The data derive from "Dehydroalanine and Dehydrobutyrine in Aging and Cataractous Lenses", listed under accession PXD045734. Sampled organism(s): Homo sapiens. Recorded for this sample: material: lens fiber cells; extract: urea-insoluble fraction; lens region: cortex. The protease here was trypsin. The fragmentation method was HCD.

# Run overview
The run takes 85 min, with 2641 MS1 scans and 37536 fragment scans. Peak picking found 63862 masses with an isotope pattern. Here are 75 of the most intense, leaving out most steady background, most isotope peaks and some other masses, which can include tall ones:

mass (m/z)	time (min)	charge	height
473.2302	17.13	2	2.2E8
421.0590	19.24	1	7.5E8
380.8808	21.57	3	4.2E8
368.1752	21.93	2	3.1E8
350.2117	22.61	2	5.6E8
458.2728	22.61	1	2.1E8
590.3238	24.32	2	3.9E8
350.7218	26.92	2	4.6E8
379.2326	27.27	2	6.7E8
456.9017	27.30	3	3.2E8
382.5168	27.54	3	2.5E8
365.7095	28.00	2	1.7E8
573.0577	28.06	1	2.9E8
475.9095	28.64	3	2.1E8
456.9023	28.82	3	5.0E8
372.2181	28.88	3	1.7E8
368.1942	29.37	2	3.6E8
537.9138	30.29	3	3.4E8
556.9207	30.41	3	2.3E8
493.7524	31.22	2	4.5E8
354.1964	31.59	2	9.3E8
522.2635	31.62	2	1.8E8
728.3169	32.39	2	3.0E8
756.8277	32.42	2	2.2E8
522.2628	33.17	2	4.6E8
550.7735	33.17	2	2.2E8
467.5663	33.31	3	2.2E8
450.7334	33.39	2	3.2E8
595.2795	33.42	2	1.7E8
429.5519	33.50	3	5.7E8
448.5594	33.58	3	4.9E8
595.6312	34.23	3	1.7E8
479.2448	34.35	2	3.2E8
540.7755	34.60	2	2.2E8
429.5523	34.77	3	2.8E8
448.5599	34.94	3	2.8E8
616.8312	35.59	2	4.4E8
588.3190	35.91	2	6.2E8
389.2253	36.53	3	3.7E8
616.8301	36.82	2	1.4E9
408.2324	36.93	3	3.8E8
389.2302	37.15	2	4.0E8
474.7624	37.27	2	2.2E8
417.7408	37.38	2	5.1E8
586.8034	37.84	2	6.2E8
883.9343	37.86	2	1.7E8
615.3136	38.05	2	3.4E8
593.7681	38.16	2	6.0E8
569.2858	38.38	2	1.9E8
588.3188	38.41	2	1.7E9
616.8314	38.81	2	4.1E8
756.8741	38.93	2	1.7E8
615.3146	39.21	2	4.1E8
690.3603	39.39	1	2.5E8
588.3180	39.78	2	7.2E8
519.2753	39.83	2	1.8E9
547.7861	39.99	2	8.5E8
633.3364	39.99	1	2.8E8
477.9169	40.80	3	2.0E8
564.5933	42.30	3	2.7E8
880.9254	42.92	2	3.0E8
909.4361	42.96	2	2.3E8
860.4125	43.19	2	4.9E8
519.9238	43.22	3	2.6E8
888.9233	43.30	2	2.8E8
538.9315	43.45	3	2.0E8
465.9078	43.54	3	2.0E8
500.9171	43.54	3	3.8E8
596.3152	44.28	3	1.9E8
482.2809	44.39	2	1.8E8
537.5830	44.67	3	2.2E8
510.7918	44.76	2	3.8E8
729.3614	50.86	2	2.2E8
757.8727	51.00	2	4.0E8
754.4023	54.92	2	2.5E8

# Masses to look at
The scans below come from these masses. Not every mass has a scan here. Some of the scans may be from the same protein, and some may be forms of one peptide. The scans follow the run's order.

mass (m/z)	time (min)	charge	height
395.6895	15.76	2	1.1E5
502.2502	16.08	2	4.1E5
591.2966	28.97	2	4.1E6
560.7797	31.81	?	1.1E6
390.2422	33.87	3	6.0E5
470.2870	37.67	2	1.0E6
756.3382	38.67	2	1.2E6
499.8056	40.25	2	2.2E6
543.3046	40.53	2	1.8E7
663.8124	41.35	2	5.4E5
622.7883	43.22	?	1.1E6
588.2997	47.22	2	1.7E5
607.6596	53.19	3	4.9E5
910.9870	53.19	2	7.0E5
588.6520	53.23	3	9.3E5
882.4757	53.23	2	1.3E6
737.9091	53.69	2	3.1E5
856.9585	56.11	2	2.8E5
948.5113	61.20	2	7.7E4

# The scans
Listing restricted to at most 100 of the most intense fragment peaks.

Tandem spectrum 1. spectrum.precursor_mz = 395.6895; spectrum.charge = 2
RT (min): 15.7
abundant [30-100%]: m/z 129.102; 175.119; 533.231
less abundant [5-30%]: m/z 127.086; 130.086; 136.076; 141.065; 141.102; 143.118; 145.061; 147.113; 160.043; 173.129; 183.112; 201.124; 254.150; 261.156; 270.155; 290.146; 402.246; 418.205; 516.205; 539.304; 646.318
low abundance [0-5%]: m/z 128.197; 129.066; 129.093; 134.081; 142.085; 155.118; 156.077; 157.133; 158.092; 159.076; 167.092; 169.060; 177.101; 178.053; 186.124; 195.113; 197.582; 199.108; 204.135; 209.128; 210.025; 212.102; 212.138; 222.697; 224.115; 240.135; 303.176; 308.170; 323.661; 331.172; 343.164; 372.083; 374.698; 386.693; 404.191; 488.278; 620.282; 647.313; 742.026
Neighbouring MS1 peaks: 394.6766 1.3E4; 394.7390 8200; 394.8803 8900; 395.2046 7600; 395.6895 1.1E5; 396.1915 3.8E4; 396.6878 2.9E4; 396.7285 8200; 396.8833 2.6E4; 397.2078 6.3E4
Putative peptide: GSLDQDR
ID confidence: 0.95
Other possibilities: none in contention
Protein: Glutathione synthetase (GSS, P48637)
What each peak is:
| m/z | ion |
|---|---|
| 175.119 | y1+ |
| 290.146 | y2+ |
| 418.205 | y3+ |
| 533.231 | y4+ |
| 646.318 | y5+ |
| 323.661 | y5++ |
| 145.061 | b2+ |
| 158.092 | y1-NH3+ |
| 516.205 | y4-NH3+ |
| 240.135 | b3-H2O+ |
| 173.129 | internal SL-CO |
| 183.112 | internal SL-H2O |
| 201.124 | internal SL |

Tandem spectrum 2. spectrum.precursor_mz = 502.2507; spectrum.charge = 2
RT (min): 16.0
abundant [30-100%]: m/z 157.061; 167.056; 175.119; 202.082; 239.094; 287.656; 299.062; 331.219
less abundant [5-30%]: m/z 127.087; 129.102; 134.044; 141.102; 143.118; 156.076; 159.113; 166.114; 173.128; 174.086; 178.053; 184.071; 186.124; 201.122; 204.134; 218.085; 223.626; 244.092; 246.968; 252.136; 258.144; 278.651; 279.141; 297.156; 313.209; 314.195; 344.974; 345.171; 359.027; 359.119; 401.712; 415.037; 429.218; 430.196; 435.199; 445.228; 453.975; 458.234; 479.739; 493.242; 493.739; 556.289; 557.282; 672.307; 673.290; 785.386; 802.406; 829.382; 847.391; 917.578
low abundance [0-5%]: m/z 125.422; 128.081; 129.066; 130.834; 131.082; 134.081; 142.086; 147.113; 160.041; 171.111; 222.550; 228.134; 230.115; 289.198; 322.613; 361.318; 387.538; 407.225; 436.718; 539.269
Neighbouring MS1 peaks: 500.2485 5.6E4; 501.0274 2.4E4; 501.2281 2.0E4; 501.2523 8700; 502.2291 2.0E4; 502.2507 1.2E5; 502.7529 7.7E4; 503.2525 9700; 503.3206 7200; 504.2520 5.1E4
Putative peptide: [Carbamidomethyl]-GSLDQDRR
ID confidence: 0.90
Other possibilities: none in contention
Protein: Glutathione synthetase (GSS, P48637)
What each peak is:
| m/z | ion |
|---|---|
| 175.119 | y1+ |
| 331.219 | y2+ |
| 287.656 | y4++ |
| 345.171 | y5++ |
| 802.406 | y6+ |
| 401.712 | y6++ |
| 445.228 | y7++ |
| 202.082 | b2+ |
| 430.196 | b4+ |
| 829.382 | b7+ |
| 313.209 | y2-H2O+ |
| 314.195 | y2-NH3+ |
| 429.218 | y3-NH3+ |
| 556.289 | y4-H2O+ |
| 557.282 | y4-NH3+ |
| 278.651 | y4-H2O++ |
| 279.141 | y4-NH3++ |
| 672.307 | y5-NH3+ |
| 785.386 | y6-NH3+ |
| 436.718 | y7-NH3++ |
| 184.071 | b2-H2O+ |
| 297.156 | b3-H2O+ |
| 174.086 | a2+ |
| 493.242 | parent-H2O++ |
| 493.739 | parent-NH3++ |
| 173.128 | internal SL-CO |
| 201.122 | internal SL |
| 244.092 | internal DQ |
| 359.119 | internal DQD |

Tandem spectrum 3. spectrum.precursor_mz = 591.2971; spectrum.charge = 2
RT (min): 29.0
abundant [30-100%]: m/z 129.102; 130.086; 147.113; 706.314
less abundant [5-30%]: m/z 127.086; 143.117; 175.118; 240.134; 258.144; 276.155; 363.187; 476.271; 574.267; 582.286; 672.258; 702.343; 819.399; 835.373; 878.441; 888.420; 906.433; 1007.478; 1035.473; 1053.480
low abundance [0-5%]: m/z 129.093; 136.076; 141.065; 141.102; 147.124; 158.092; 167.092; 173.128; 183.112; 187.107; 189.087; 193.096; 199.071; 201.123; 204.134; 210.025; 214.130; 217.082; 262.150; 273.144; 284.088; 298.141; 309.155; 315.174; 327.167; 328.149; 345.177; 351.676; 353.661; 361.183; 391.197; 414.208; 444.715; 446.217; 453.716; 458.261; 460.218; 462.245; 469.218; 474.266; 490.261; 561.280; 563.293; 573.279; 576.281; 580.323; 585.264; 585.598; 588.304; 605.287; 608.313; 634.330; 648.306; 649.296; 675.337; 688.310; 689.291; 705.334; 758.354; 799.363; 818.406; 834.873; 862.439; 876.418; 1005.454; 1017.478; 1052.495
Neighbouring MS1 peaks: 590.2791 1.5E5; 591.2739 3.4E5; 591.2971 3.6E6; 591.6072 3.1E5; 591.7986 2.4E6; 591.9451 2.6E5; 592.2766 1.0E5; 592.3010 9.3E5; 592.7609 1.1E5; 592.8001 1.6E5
Putative peptide: [Carbamidomethyl]-RTFEDISEK
ID confidence: 0.85
Other possibilities: none in contention
Protein: Glutathione synthetase (GSS, P48637)
What each peak is:
| m/z | ion |
|---|---|
| 147.113 | y1+ |
| 276.155 | y2+ |
| 363.187 | y3+ |
| 476.271 | y4+ |
| 214.130 | b1+ |
| 315.174 | b2+ |
| 462.245 | b3+ |
| 706.314 | b5+ |
| 353.661 | b5++ |
| 819.399 | b6+ |
| 906.433 | b7+ |
| 453.716 | b7++ |
| 1035.473 | b8+ |
| 129.102 | y1-H2O+ |
| 130.086 | y1-NH3+ |
| 258.144 | y2-H2O+ |
| 345.177 | y3-H2O+ |
| 458.261 | y4-H2O+ |
| 573.279 | b4-H2O+ |
| 574.267 | b4-NH3+ |
| 688.310 | b5-H2O+ |
| 689.291 | b5-NH3+ |
| 888.420 | b7-H2O+ |
| 444.715 | b7-H2O++ |
| 878.441 | a7+ |
| 1007.478 | a8+ |
| 582.286 | parent-H2O++ |
| 173.128 | internal IS-CO |
| 183.112 | internal IS-H2O |
| 189.087 | internal SE-CO |
| 199.071 | internal SE-H2O |
| 201.123 | internal IS |
| 217.082 | internal SE |

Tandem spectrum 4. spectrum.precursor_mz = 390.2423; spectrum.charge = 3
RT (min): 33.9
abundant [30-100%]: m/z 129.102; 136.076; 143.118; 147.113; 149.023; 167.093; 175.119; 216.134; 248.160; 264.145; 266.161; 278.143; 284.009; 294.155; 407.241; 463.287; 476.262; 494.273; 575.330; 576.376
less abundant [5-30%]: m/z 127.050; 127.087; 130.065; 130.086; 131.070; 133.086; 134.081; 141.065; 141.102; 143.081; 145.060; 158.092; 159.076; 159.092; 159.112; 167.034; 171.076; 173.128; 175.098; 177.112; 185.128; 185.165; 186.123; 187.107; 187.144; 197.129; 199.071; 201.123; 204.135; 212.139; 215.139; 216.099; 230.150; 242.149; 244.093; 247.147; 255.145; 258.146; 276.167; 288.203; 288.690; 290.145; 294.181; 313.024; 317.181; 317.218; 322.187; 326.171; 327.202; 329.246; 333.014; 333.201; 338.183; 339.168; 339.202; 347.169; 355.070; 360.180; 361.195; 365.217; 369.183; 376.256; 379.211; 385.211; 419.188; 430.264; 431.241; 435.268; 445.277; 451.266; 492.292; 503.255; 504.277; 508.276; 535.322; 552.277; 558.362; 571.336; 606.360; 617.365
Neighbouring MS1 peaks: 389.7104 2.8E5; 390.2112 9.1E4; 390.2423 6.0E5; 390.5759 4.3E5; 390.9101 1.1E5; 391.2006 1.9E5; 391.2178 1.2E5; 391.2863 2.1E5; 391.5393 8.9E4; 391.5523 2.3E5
Putative peptide: [Carbamidomethyl]-HVLSVLSKTK
ID confidence: 0.45
Other possibilities: H[Carbamidomethyl]VLSVLSKTK, 0.30
The site of the modification is ambiguous.
Protein: Glutathione synthetase (GSS, P48637), if the peptide is right
What each peak is under the best match:
| m/z | ion |
|---|---|
| 147.113 | y1+ |
| 248.160 | y2+ |
| 376.256 | y3+ |
| 463.287 | y4+ |
| 576.376 | y5+ |
| 288.690 | y5++ |
| 294.155 | b2+ |
| 407.241 | b3+ |
| 494.273 | b4+ |
| 129.102 | y1-H2O+ |
| 130.086 | y1-NH3+ |
| 230.150 | y2-H2O+ |
| 445.277 | y4-H2O+ |
| 558.362 | y5-H2O+ |
| 476.262 | b4-H2O+ |
| 575.330 | b5-H2O+ |
| 167.093 | a1+ |
| 266.161 | a2+ |
| 317.181 | internal SKT |
| 430.264 | internal LSKT |

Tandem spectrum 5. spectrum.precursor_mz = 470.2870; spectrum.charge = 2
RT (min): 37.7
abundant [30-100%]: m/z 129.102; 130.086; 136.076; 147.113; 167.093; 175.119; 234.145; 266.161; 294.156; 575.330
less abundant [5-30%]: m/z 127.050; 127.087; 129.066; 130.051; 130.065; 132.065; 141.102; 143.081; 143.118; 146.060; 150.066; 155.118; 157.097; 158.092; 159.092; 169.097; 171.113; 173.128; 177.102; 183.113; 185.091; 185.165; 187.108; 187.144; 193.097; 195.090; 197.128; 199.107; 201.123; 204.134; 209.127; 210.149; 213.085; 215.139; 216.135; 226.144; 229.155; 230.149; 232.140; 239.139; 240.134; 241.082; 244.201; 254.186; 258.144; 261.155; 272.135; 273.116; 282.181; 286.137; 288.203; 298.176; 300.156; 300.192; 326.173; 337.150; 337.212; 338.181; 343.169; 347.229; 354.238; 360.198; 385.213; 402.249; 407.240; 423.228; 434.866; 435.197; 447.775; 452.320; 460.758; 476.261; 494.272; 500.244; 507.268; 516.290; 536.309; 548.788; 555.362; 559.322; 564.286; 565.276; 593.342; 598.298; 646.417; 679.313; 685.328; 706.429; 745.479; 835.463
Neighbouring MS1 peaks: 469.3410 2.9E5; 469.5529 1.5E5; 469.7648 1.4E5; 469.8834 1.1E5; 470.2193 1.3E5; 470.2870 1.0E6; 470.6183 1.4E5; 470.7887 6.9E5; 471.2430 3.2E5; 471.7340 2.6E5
Putative peptide: [Carbamidomethyl]-HVLSVLSK
ID confidence: 0.50
Other possibilities: H[Carbamidomethyl]VLSVLSK, 0.40
The site of the modification is ambiguous.
Protein: Glutathione synthetase (GSS, P48637)
What each peak is under the best match:
| m/z | ion |
|---|---|
| 147.113 | y1+ |
| 234.145 | y2+ |
| 347.229 | y3+ |
| 646.417 | y6+ |
| 745.479 | y7+ |
| 195.090 | b1+ |
| 294.156 | b2+ |
| 407.240 | b3+ |
| 494.272 | b4+ |
| 593.342 | b5+ |
| 706.429 | b6+ |
| 129.102 | y1-H2O+ |
| 130.086 | y1-NH3+ |
| 216.135 | y2-H2O+ |
| 215.139 | y4-NH3++ |
| 476.261 | b4-H2O+ |
| 575.330 | b5-H2O+ |
| 167.093 | a1+ |
| 266.161 | a2+ |
| 282.181 | internal VLS-H2O |
| 300.192 | internal VLS |

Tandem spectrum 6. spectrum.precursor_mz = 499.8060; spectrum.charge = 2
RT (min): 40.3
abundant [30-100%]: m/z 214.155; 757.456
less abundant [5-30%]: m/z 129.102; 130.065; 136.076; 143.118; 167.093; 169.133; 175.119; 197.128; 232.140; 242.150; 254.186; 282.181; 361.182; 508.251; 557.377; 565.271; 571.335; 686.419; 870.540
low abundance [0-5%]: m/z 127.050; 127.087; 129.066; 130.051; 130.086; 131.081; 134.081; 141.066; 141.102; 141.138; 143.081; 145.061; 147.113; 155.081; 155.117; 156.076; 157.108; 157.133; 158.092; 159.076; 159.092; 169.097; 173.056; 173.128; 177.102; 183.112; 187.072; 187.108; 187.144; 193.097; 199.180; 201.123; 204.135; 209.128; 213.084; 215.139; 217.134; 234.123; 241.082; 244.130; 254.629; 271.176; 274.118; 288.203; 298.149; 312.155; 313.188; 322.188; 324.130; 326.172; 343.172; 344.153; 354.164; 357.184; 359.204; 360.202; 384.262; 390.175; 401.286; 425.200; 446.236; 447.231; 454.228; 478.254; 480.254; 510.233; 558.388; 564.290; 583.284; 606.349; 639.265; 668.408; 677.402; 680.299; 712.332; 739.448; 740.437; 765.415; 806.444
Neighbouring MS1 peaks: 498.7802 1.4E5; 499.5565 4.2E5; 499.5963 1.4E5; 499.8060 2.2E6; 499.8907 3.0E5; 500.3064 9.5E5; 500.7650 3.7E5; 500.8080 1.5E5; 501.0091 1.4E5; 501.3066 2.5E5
Putative peptide: [Carbamidomethyl]-ALAEGVLLR
ID confidence: 0.80
Other possibilities: none in contention
Protein: Glutathione synthetase (GSS, P48637), if the peptide is right
What each peak is:
| m/z | ion |
|---|---|
| 175.119 | y1+ |
| 288.203 | y2+ |
| 401.286 | y3+ |
| 557.377 | y5+ |
| 686.419 | y6+ |
| 757.456 | y7+ |
| 870.540 | y8+ |
| 129.066 | b1+ |
| 242.150 | b2+ |
| 313.188 | b3+ |
| 157.108 | y1-H2O+ |
| 158.092 | y1-NH3+ |
| 271.176 | y2-NH3+ |
| 384.262 | y3-NH3+ |
| 668.408 | y6-H2O+ |
| 739.448 | y7-H2O+ |
| 740.437 | y7-NH3+ |
| 214.155 | a2+ |
| 159.076 | internal EG-CO |
| 187.072 | internal EG |

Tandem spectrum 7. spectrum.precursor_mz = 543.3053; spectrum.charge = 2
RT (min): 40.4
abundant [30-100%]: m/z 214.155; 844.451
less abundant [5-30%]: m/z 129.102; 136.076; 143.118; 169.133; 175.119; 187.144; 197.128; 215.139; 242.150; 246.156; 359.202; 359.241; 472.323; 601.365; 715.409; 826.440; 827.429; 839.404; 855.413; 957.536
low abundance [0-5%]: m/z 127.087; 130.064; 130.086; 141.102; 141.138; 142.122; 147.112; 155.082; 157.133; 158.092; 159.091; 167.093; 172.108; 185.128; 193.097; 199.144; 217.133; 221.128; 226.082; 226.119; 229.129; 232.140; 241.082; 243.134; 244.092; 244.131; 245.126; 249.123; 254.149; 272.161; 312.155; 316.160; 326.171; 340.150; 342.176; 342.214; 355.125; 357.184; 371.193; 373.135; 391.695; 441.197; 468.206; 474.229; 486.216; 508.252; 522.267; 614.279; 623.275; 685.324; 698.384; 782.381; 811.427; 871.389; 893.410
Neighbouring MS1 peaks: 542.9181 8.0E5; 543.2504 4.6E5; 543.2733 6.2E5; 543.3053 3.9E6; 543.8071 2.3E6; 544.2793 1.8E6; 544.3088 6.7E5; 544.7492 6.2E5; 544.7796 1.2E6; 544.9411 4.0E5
Putative peptide: [Carbamidomethyl]-AIENELLAR
ID confidence: 0.80
Other possibilities: none in contention
Protein: Glutathione synthetase (GSS, P48637), if the peptide is right
What each peak is:
| m/z | ion |
|---|---|
| 175.119 | y1+ |
| 246.156 | y2+ |
| 359.241 | y3+ |
| 472.323 | y4+ |
| 601.365 | y5+ |
| 715.409 | y6+ |
| 844.451 | y7+ |
| 957.536 | y8+ |
| 242.150 | b2+ |
| 371.193 | b3+ |
| 614.279 | b5+ |
| 158.092 | y1-NH3+ |
| 229.129 | y2-NH3+ |
| 342.214 | y3-NH3+ |
| 698.384 | y6-NH3+ |
| 826.440 | y7-H2O+ |
| 827.429 | y7-NH3+ |
| 468.206 | b4-NH3+ |
| 214.155 | a2+ |
| 157.133 | internal LA-CO |
| 185.128 | internal LA |
| 215.139 | internal IE-CO |
| 226.082 | internal EN-H2O |
| 243.134 | internal IE |
| 244.092 | internal EN |
| 355.125 | internal ENE-H2O |
| 373.135 | internal ENE |
| 486.216 | internal IENE |

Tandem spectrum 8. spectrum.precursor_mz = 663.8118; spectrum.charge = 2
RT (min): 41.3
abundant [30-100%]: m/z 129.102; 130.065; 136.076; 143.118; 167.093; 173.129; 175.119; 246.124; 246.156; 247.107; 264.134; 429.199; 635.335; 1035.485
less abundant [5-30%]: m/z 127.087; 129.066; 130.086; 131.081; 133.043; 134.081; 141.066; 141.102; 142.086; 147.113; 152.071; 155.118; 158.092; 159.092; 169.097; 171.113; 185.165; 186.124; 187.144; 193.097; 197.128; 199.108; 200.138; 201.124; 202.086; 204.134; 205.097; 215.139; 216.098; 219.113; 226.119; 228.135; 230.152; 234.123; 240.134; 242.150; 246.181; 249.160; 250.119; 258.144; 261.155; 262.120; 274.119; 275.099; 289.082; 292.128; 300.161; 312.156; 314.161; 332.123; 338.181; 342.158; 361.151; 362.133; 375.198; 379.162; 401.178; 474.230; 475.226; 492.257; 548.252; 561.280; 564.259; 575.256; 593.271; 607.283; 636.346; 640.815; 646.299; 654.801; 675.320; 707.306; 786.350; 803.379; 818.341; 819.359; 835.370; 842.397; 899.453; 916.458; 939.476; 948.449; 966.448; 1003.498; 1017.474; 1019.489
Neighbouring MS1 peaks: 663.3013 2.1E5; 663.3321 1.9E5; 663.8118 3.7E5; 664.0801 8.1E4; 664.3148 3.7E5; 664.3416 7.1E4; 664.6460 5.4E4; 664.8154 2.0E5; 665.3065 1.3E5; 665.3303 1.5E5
Putative peptide: QYSLQNW[Dioxidation]EAR
ID confidence: 0.85
Other possibilities: none in contention
Protein: Glutathione synthetase (GSS, P48637)
What each peak is:
| m/z | ion |
|---|---|
| 175.119 | y1+ |
| 246.156 | y2+ |
| 375.198 | y3+ |
| 593.271 | y4+ |
| 707.306 | y5+ |
| 835.370 | y6+ |
| 948.449 | y7+ |
| 1035.485 | y8+ |
| 292.128 | b2+ |
| 379.162 | b3+ |
| 158.092 | y1-NH3+ |
| 575.256 | y4-H2O+ |
| 818.341 | y6-NH3+ |
| 1017.474 | y8-H2O+ |
| 274.119 | b2-H2O+ |
| 275.099 | b2-NH3+ |
| 361.151 | b3-H2O+ |
| 362.133 | b3-NH3+ |
| 474.230 | b4-H2O+ |
| 264.134 | a2+ |
| 654.801 | parent-H2O++ |
| 136.076 | immonium Y |
| 159.092 | immonium W |

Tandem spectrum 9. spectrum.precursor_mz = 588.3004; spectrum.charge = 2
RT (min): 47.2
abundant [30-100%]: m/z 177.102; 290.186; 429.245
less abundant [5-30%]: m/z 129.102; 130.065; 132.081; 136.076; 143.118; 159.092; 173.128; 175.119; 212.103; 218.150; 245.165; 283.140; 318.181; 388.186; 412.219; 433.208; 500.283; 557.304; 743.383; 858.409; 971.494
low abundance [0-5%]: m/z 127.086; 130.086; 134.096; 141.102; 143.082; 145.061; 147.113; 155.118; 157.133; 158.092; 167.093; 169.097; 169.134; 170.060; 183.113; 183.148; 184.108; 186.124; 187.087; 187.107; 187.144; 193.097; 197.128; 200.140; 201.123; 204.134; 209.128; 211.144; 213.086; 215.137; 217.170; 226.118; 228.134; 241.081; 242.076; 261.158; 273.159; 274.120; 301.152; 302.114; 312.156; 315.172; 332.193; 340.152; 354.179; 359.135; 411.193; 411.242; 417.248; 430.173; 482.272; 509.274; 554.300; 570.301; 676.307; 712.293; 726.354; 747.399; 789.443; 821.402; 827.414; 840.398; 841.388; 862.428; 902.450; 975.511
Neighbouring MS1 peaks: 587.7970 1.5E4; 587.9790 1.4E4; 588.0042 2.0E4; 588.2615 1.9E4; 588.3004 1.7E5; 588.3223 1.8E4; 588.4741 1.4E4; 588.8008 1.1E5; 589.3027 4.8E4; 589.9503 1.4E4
Putative peptide: [Carbamidomethyl]-FLDWGAPNAK
ID confidence: 0.90
Other possibilities: none in contention
Protein: Gamma-crystallin B (CRYGB, P07316)
What each peak is:
| m/z | ion |
|---|---|
| 147.113 | y1+ |
| 218.150 | y2+ |
| 332.193 | y3+ |
| 429.245 | y4+ |
| 500.283 | y5+ |
| 557.304 | y6+ |
| 743.383 | y7+ |
| 858.409 | y8+ |
| 971.494 | y9+ |
| 318.181 | b2+ |
| 433.208 | b3+ |
| 676.307 | b5+ |
| 129.102 | y1-H2O+ |
| 130.086 | y1-NH3+ |
| 200.140 | y2-H2O+ |
| 201.123 | y2-NH3+ |
| 412.219 | y4-NH3+ |
| 726.354 | y7-NH3+ |
| 840.398 | y8-H2O+ |
| 841.388 | y8-NH3+ |
| 177.102 | a1+ |
| 290.186 | a2+ |
| 141.102 | internal AP-CO |
| 169.097 | internal AP |
| 184.108 | internal PN-CO |
| 212.103 | internal PN |
| 226.118 | internal GAP |
| 274.120 | internal DW-CO |
| 283.140 | internal APN |
| 302.114 | internal DW |
| 354.179 | internal APNA |
| 359.135 | internal DWG |
| 430.173 | internal DWGA |
| 159.092 | immonium W |

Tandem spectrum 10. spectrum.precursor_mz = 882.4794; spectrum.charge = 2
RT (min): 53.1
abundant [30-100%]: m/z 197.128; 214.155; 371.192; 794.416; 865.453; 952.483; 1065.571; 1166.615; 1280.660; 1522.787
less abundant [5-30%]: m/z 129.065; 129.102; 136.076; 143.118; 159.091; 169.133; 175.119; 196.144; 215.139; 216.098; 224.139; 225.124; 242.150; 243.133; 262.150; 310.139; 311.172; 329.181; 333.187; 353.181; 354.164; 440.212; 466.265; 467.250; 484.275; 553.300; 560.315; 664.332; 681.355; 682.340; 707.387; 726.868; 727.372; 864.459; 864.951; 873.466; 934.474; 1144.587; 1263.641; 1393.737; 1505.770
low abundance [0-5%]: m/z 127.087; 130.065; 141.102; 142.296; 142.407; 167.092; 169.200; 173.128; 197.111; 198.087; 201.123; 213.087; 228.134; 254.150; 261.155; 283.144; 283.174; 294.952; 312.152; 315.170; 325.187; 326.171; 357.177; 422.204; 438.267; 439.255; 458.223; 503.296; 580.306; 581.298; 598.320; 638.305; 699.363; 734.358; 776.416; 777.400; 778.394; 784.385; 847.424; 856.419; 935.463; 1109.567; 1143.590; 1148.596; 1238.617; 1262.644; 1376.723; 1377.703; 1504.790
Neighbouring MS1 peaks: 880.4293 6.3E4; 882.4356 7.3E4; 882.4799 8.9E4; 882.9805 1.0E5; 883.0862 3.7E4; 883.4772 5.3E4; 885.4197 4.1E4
Putative peptide: QIEINTISASFGGLASR
ID confidence: 0.90
Other possibilities: none in contention
Protein: Glutathione synthetase (GSS, P48637)
What each peak is:
| m/z | ion |
|---|---|
| 175.119 | y1+ |
| 262.150 | y2+ |
| 333.187 | y3+ |
| 503.296 | y5+ |
| 560.315 | y6+ |
| 707.387 | y7+ |
| 794.416 | y8+ |
| 865.453 | y9+ |
| 952.483 | y10+ |
| 1065.571 | y11+ |
| 1166.615 | y12+ |
| 1280.660 | y13+ |
| 1393.737 | y14+ |
| 1522.787 | y15+ |
| 242.150 | b2+ |
| 371.192 | b3+ |
| 484.275 | b4+ |
| 598.320 | b5+ |
| 699.363 | b6+ |
| 934.474 | y10-H2O+ |
| 935.463 | y10-NH3+ |
| 1148.596 | y12-H2O+ |
| 1262.644 | y13-H2O+ |
| 1263.641 | y13-NH3+ |
| 1376.723 | y14-NH3+ |
| 1504.790 | y15-H2O+ |
| 1505.770 | y15-NH3+ |
| 224.139 | b2-H2O+ |
| 225.124 | b2-NH3+ |
| 353.181 | b3-H2O+ |
| 354.164 | b3-NH3+ |
| 466.265 | b4-H2O+ |
| 467.250 | b4-NH3+ |
| 580.306 | b5-H2O+ |
| 581.298 | b5-NH3+ |
| 681.355 | b6-H2O+ |
| 682.340 | b6-NH3+ |
| 214.155 | a2+ |
| 873.466 | parent-H2O++ |
| 173.128 | internal IS-CO |
| 197.128 | internal TI-H2O |
| 198.087 | internal NT-H2O |
| 201.123 | internal IS |
| 215.139 | internal TI |
| 216.098 | internal NT |
| 228.134 | internal IN |
| 243.133 | internal IE |
| 311.172 | internal INT-H2O |
| 329.181 | internal INT |
| 357.177 | internal EIN |
| 458.223 | internal EINT |

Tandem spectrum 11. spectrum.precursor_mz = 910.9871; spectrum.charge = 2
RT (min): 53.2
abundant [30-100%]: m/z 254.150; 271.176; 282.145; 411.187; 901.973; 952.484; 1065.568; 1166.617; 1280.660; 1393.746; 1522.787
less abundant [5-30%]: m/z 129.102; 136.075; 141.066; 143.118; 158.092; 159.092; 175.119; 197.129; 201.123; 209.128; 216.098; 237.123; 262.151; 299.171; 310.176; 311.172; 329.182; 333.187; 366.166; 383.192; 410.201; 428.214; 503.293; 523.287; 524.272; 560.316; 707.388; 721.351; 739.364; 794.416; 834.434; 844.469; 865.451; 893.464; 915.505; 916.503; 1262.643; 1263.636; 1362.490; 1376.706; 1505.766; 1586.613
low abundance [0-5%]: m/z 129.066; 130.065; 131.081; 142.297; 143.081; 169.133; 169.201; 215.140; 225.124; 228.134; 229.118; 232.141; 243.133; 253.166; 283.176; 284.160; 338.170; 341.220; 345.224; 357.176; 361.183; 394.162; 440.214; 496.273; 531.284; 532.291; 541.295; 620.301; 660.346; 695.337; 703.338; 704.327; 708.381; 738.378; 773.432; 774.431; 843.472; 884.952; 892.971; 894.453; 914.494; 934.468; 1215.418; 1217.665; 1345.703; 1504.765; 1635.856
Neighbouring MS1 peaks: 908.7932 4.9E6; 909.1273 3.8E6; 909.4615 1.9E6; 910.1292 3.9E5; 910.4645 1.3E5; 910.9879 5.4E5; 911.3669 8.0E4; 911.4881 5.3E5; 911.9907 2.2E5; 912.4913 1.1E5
Putative peptide: no confident match

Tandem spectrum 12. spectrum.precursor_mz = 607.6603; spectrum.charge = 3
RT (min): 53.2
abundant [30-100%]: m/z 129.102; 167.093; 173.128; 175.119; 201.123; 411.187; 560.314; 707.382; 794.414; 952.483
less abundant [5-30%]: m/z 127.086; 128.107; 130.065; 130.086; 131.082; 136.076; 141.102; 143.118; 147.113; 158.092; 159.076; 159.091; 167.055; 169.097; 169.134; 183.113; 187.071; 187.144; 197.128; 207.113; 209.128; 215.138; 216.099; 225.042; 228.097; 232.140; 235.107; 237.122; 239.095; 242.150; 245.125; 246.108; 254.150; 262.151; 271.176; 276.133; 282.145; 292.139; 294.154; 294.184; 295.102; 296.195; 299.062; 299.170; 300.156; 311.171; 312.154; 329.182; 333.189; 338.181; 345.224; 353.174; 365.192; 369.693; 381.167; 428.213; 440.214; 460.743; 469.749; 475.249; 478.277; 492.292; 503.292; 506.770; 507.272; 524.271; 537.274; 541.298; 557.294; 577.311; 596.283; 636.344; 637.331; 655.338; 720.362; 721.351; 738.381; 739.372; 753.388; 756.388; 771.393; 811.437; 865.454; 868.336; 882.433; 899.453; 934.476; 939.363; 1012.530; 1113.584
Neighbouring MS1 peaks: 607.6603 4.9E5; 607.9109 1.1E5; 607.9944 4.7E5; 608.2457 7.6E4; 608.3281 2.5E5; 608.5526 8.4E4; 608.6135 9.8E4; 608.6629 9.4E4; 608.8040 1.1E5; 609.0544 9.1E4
Against scan 10, the neutral mass is about 57.01 Da heavier. Shared peaks include scan 10's y2+, y3+, y5+, y6+, y7+, y8+, y9+ and y10+. Moved by the same mass: that scan's b2+ to 299.170, b3+ to 428.213, b4+ to 541.298, b5+ to 655.338, b6+ to 756.388.
Putative peptide: [Carbamidomethyl]-QIEINTISASFGGLASR
ID confidence: 0.55
Other possibilities: QIE[Carbamidomethyl]INTISASFGGLASR, 0.05
The site of the modification is ambiguous.
Protein: Glutathione synthetase (GSS, P48637), if the peptide is right
What each peak is under the best match:
| m/z | ion |
|---|---|
| 175.119 | y1+ |
| 262.151 | y2+ |
| 333.189 | y3+ |
| 503.292 | y5+ |
| 560.314 | y6+ |
| 707.382 | y7+ |
| 794.414 | y8+ |
| 865.454 | y9+ |
| 952.483 | y10+ |
| 299.170 | b2+ |
| 428.213 | b3+ |
| 541.298 | b4+ |
| 655.338 | b5+ |
| 756.388 | b6+ |
| 245.125 | y2-NH3+ |
| 934.476 | y10-H2O+ |
| 753.388 | y15-NH3++ |
| 282.145 | b2-NH3+ |
| 411.187 | b3-NH3+ |
| 524.271 | b4-NH3+ |
| 637.331 | b5-H2O+ |
| 738.381 | b6-H2O+ |
| 158.092 | a1+ |
| 271.176 | a2+ |
| 131.082 | internal SA-CO |
| 159.076 | internal SA |
| 173.128 | internal IS-CO |
| 183.113 | internal IS-H2O |
| 187.144 | internal TI-CO |
| 197.128 | internal TI-H2O |
| 201.123 | internal IS |
| 207.113 | internal SF-CO |
| 215.138 | internal TI |
| 216.099 | internal NT |
| 228.097 | internal SAS-H2O |
| 235.107 | internal SF |
| 242.150 | internal GLA |
| 246.108 | internal SAS |
| 311.171 | internal INT-H2O |
| 329.182 | internal INT |

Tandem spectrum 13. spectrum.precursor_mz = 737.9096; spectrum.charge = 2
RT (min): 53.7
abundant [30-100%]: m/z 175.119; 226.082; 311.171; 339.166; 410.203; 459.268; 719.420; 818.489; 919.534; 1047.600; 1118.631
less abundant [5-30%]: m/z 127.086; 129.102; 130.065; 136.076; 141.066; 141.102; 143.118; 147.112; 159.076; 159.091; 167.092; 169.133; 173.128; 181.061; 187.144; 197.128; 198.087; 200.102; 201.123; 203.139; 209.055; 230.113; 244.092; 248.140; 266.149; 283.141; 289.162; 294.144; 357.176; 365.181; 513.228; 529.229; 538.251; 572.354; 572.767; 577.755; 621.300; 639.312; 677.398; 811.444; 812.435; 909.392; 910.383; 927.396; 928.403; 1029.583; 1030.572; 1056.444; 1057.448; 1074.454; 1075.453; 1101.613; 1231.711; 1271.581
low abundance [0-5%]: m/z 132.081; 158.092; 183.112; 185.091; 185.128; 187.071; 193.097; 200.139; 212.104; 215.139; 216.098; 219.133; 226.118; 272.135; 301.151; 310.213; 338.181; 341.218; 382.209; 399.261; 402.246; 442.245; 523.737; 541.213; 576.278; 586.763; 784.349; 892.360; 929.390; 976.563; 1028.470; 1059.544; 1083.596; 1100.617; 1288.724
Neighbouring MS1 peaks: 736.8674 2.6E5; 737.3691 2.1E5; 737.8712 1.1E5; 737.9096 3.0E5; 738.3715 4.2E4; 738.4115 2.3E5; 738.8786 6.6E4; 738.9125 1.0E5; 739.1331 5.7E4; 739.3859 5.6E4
Putative peptide: E[Carbamidomethyl]GIAQTVFLGLNR
ID confidence: 0.55
Other possibilities: [Carbamidomethyl]-EGIAQTVFLGLNR, 0.35
The site of the modification is ambiguous.
Protein: Glutathione synthetase (GSS, P48637)
What each peak is under the best match:
| m/z | ion |
|---|---|
| 175.119 | y1+ |
| 289.162 | y2+ |
| 402.246 | y3+ |
| 459.268 | y4+ |
| 572.354 | y5+ |
| 719.420 | y6+ |
| 818.489 | y7+ |
| 919.534 | y8+ |
| 1047.600 | y9+ |
| 1118.631 | y10+ |
| 1231.711 | y11+ |
| 1288.724 | y12+ |
| 244.092 | b2+ |
| 357.176 | b3+ |
| 158.092 | y1-NH3+ |
| 272.135 | y2-NH3+ |
| 442.245 | y4-NH3+ |
| 1029.583 | y9-H2O+ |
| 1030.572 | y9-NH3+ |
| 1100.617 | y10-H2O+ |
| 1101.613 | y10-NH3+ |
| 226.082 | b2-H2O+ |
| 339.166 | b3-H2O+ |
| 410.203 | b4-H2O+ |
| 639.312 | b6-H2O+ |
| 159.076 | a1+ |
| 216.098 | a2+ |
| 173.128 | internal TV-CO |
| 183.112 | internal TV-H2O |
| 185.128 | internal IA |
| 200.102 | internal AQ |
| 201.123 | internal TV |
| 212.104 | internal QT-H2O |
| 230.113 | internal QT |
| 283.141 | internal AQT-H2O |
| 301.151 | internal AQT |

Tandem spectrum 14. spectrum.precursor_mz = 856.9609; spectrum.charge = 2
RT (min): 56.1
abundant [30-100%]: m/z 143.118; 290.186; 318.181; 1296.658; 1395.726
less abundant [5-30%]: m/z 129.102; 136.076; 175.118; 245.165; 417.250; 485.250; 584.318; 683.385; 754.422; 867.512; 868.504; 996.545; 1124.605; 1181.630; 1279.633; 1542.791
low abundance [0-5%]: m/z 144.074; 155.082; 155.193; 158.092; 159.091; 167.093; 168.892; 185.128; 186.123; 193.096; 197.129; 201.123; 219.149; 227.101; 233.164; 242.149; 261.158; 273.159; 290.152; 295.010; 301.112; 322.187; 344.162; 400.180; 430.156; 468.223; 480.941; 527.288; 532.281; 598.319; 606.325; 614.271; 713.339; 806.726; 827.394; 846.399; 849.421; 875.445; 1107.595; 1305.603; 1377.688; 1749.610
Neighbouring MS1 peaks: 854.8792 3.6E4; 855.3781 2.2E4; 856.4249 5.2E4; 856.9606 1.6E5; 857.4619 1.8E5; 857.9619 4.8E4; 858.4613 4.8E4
Putative peptide: [Carbamidomethyl]-LFVDGQEIAVVYFR
ID confidence: 0.80
Other possibilities: none in contention
Protein: Glutathione synthetase (GSS, P48637), if the peptide is right
What each peak is:
| m/z | ion |
|---|---|
| 175.118 | y1+ |
| 322.187 | y2+ |
| 485.250 | y3+ |
| 584.318 | y4+ |
| 683.385 | y5+ |
| 754.422 | y6+ |
| 867.512 | y7+ |
| 996.545 | y8+ |
| 1124.605 | y9+ |
| 1181.630 | y10+ |
| 1296.658 | y11+ |
| 1395.726 | y12+ |
| 1542.791 | y13+ |
| 318.181 | b2+ |
| 417.250 | b3+ |
| 532.281 | b4+ |
| 846.399 | b7+ |
| 158.092 | y1-NH3+ |
| 468.223 | y3-NH3+ |
| 1279.633 | y11-NH3+ |
| 143.118 | a1+ |
| 290.186 | a2+ |
| 185.128 | internal IA |
| 301.112 | internal DGQ |
| 400.180 | internal VDGQ |
| 430.156 | internal DGQE |
| 136.076 | immonium Y |

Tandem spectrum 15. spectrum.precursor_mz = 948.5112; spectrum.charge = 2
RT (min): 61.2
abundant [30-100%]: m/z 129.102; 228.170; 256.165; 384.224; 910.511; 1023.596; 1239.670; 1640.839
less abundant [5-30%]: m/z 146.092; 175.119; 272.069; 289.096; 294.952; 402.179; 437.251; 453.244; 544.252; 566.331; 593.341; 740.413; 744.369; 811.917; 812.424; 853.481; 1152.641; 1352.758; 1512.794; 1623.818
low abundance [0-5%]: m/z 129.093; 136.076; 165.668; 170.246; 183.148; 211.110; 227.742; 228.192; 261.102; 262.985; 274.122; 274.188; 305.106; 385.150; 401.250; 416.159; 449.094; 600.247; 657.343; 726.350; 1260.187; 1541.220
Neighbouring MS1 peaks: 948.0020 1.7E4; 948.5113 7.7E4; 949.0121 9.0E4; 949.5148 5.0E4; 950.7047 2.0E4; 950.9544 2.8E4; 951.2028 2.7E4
Putative peptide: [Carbamidomethyl]-VVQC[Carbamidomethyl]ISELGIFGVYVR
ID confidence: 0.50
Other possibilities: none in contention
Protein: Glutathione synthetase (GSS, P48637), if the peptide is right
What each peak is:
| m/z | ion |
|---|---|
| 175.119 | y1+ |
| 274.188 | y2+ |
| 437.251 | y3+ |
| 593.341 | y5+ |
| 740.413 | y6+ |
| 853.481 | y7+ |
| 910.511 | y8+ |
| 1023.596 | y9+ |
| 1152.641 | y10+ |
| 1239.670 | y11+ |
| 1352.758 | y12+ |
| 1512.794 | y13+ |
| 1640.839 | y14+ |
| 256.165 | b2+ |
| 384.224 | b3+ |
| 544.252 | b4+ |
| 657.343 | b5+ |
| 744.369 | b6+ |
| 1623.818 | y14-NH3+ |
| 811.917 | y14-H2O++ |
| 812.424 | y14-NH3++ |
| 726.350 | b6-H2O+ |
| 129.102 | a1+ |
| 228.170 | a2+ |
| 261.102 | internal QC[Carbamidomethyl]-CO |
| 274.122 | internal C[Carbamidomethyl]I |
| 289.096 | internal QC[Carbamidomethyl] |
| 402.179 | internal QC[Carbamidomethyl]I |
| 136.076 | immonium Y |

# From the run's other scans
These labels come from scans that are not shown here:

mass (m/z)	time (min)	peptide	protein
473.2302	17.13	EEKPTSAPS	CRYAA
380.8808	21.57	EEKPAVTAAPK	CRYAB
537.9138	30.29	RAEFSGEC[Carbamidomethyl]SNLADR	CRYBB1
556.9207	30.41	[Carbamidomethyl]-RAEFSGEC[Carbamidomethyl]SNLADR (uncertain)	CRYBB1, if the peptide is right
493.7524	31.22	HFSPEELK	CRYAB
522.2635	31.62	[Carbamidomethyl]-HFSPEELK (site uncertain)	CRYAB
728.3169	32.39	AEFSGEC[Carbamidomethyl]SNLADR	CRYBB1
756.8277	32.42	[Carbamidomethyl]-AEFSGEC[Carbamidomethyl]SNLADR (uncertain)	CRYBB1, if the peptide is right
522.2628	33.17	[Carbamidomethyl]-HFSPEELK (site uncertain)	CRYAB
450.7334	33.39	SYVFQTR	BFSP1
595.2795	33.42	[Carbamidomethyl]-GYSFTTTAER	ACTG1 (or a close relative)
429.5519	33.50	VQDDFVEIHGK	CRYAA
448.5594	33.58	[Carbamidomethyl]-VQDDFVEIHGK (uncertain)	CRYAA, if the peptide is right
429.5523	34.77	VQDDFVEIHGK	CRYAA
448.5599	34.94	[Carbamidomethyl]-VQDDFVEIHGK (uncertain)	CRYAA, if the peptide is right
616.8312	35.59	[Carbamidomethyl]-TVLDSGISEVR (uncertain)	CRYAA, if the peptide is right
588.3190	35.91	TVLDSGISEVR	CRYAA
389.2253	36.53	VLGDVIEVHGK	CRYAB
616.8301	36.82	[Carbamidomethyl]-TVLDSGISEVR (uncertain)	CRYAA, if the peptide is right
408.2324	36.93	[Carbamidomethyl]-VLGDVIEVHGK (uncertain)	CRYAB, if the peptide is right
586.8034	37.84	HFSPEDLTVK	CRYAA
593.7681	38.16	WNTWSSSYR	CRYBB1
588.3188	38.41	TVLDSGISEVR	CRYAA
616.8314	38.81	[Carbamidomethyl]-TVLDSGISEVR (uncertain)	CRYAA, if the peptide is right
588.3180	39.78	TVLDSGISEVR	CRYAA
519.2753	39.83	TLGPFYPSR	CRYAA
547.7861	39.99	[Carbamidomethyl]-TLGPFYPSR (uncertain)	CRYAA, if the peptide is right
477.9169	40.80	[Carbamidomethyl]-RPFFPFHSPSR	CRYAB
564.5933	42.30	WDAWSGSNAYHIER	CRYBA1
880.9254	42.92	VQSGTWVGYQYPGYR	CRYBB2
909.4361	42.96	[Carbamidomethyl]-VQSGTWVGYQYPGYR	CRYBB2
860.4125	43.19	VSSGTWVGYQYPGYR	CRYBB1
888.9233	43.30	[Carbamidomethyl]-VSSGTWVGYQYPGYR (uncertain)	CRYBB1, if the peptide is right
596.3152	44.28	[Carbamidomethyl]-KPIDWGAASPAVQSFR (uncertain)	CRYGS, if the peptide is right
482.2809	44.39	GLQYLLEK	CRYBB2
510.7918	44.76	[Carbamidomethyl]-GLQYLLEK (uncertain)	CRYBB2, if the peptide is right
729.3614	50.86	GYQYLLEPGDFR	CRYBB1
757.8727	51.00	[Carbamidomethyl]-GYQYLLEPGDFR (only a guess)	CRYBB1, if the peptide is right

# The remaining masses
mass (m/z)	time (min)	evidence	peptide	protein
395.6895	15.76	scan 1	GSLDQDR	GSS
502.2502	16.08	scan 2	[Carbamidomethyl]-GSLDQDRR	GSS
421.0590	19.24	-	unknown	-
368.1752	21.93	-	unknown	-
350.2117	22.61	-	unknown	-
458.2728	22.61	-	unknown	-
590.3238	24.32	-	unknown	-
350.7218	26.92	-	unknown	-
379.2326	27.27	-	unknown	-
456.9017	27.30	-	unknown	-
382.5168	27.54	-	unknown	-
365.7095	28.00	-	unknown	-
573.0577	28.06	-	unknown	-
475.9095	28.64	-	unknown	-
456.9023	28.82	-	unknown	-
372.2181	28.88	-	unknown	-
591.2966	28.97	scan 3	[Carbamidomethyl]-RTFEDISEK	GSS
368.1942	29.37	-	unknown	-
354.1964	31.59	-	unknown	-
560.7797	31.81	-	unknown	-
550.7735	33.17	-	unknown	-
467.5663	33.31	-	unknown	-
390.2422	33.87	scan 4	[Carbamidomethyl]-HVLSVLSKTK (only a guess)	GSS, if the peptide is right
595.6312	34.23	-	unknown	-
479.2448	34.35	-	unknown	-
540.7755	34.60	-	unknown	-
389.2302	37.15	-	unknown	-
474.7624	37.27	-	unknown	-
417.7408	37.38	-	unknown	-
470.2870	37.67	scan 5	[Carbamidomethyl]-HVLSVLSK (site uncertain)	GSS
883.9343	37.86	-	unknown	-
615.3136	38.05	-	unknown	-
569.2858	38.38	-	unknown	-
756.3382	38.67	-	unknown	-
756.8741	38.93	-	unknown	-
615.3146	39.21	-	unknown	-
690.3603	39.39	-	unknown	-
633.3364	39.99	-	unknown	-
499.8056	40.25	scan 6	[Carbamidomethyl]-ALAEGVLLR (uncertain)	GSS, if the peptide is right
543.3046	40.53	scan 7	[Carbamidomethyl]-AIENELLAR (uncertain)	GSS, if the peptide is right
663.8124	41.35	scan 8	QYSLQNW[Dioxidation]EAR	GSS
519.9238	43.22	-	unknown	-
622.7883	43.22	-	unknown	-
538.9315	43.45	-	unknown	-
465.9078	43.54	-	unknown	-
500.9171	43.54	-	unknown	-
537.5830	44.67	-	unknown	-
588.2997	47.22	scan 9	[Carbamidomethyl]-FLDWGAPNAK	CRYGB
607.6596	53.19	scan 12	[Carbamidomethyl]-QIEINTISASFGGLASR (uncertain)	GSS, if the peptide is right
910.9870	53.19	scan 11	unknown	-
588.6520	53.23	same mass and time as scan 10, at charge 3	QIEINTISASFGGLASR	GSS
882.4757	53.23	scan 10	QIEINTISASFGGLASR	GSS
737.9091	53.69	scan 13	E[Carbamidomethyl]GIAQTVFLGLNR (site uncertain)	GSS
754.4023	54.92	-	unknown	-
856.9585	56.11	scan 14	[Carbamidomethyl]-LFVDGQEIAVVYFR (uncertain)	GSS, if the peptide is right
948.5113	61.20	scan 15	[Carbamidomethyl]-VVQC[Carbamidomethyl]ISELGIFGVYVR (uncertain)	GSS, if the peptide is right

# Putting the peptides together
- Scans 1, 2, 3, 5, 8, 10 and 13: 7 peptides of Glutathione synthetase (GSS, P48637). These scans cover residues 113-125, 142-158, 165-172, 237-253 and 274-283 of its 474 residues. Scans 4, 6, 7, 12, 14 and 15 may belong here too.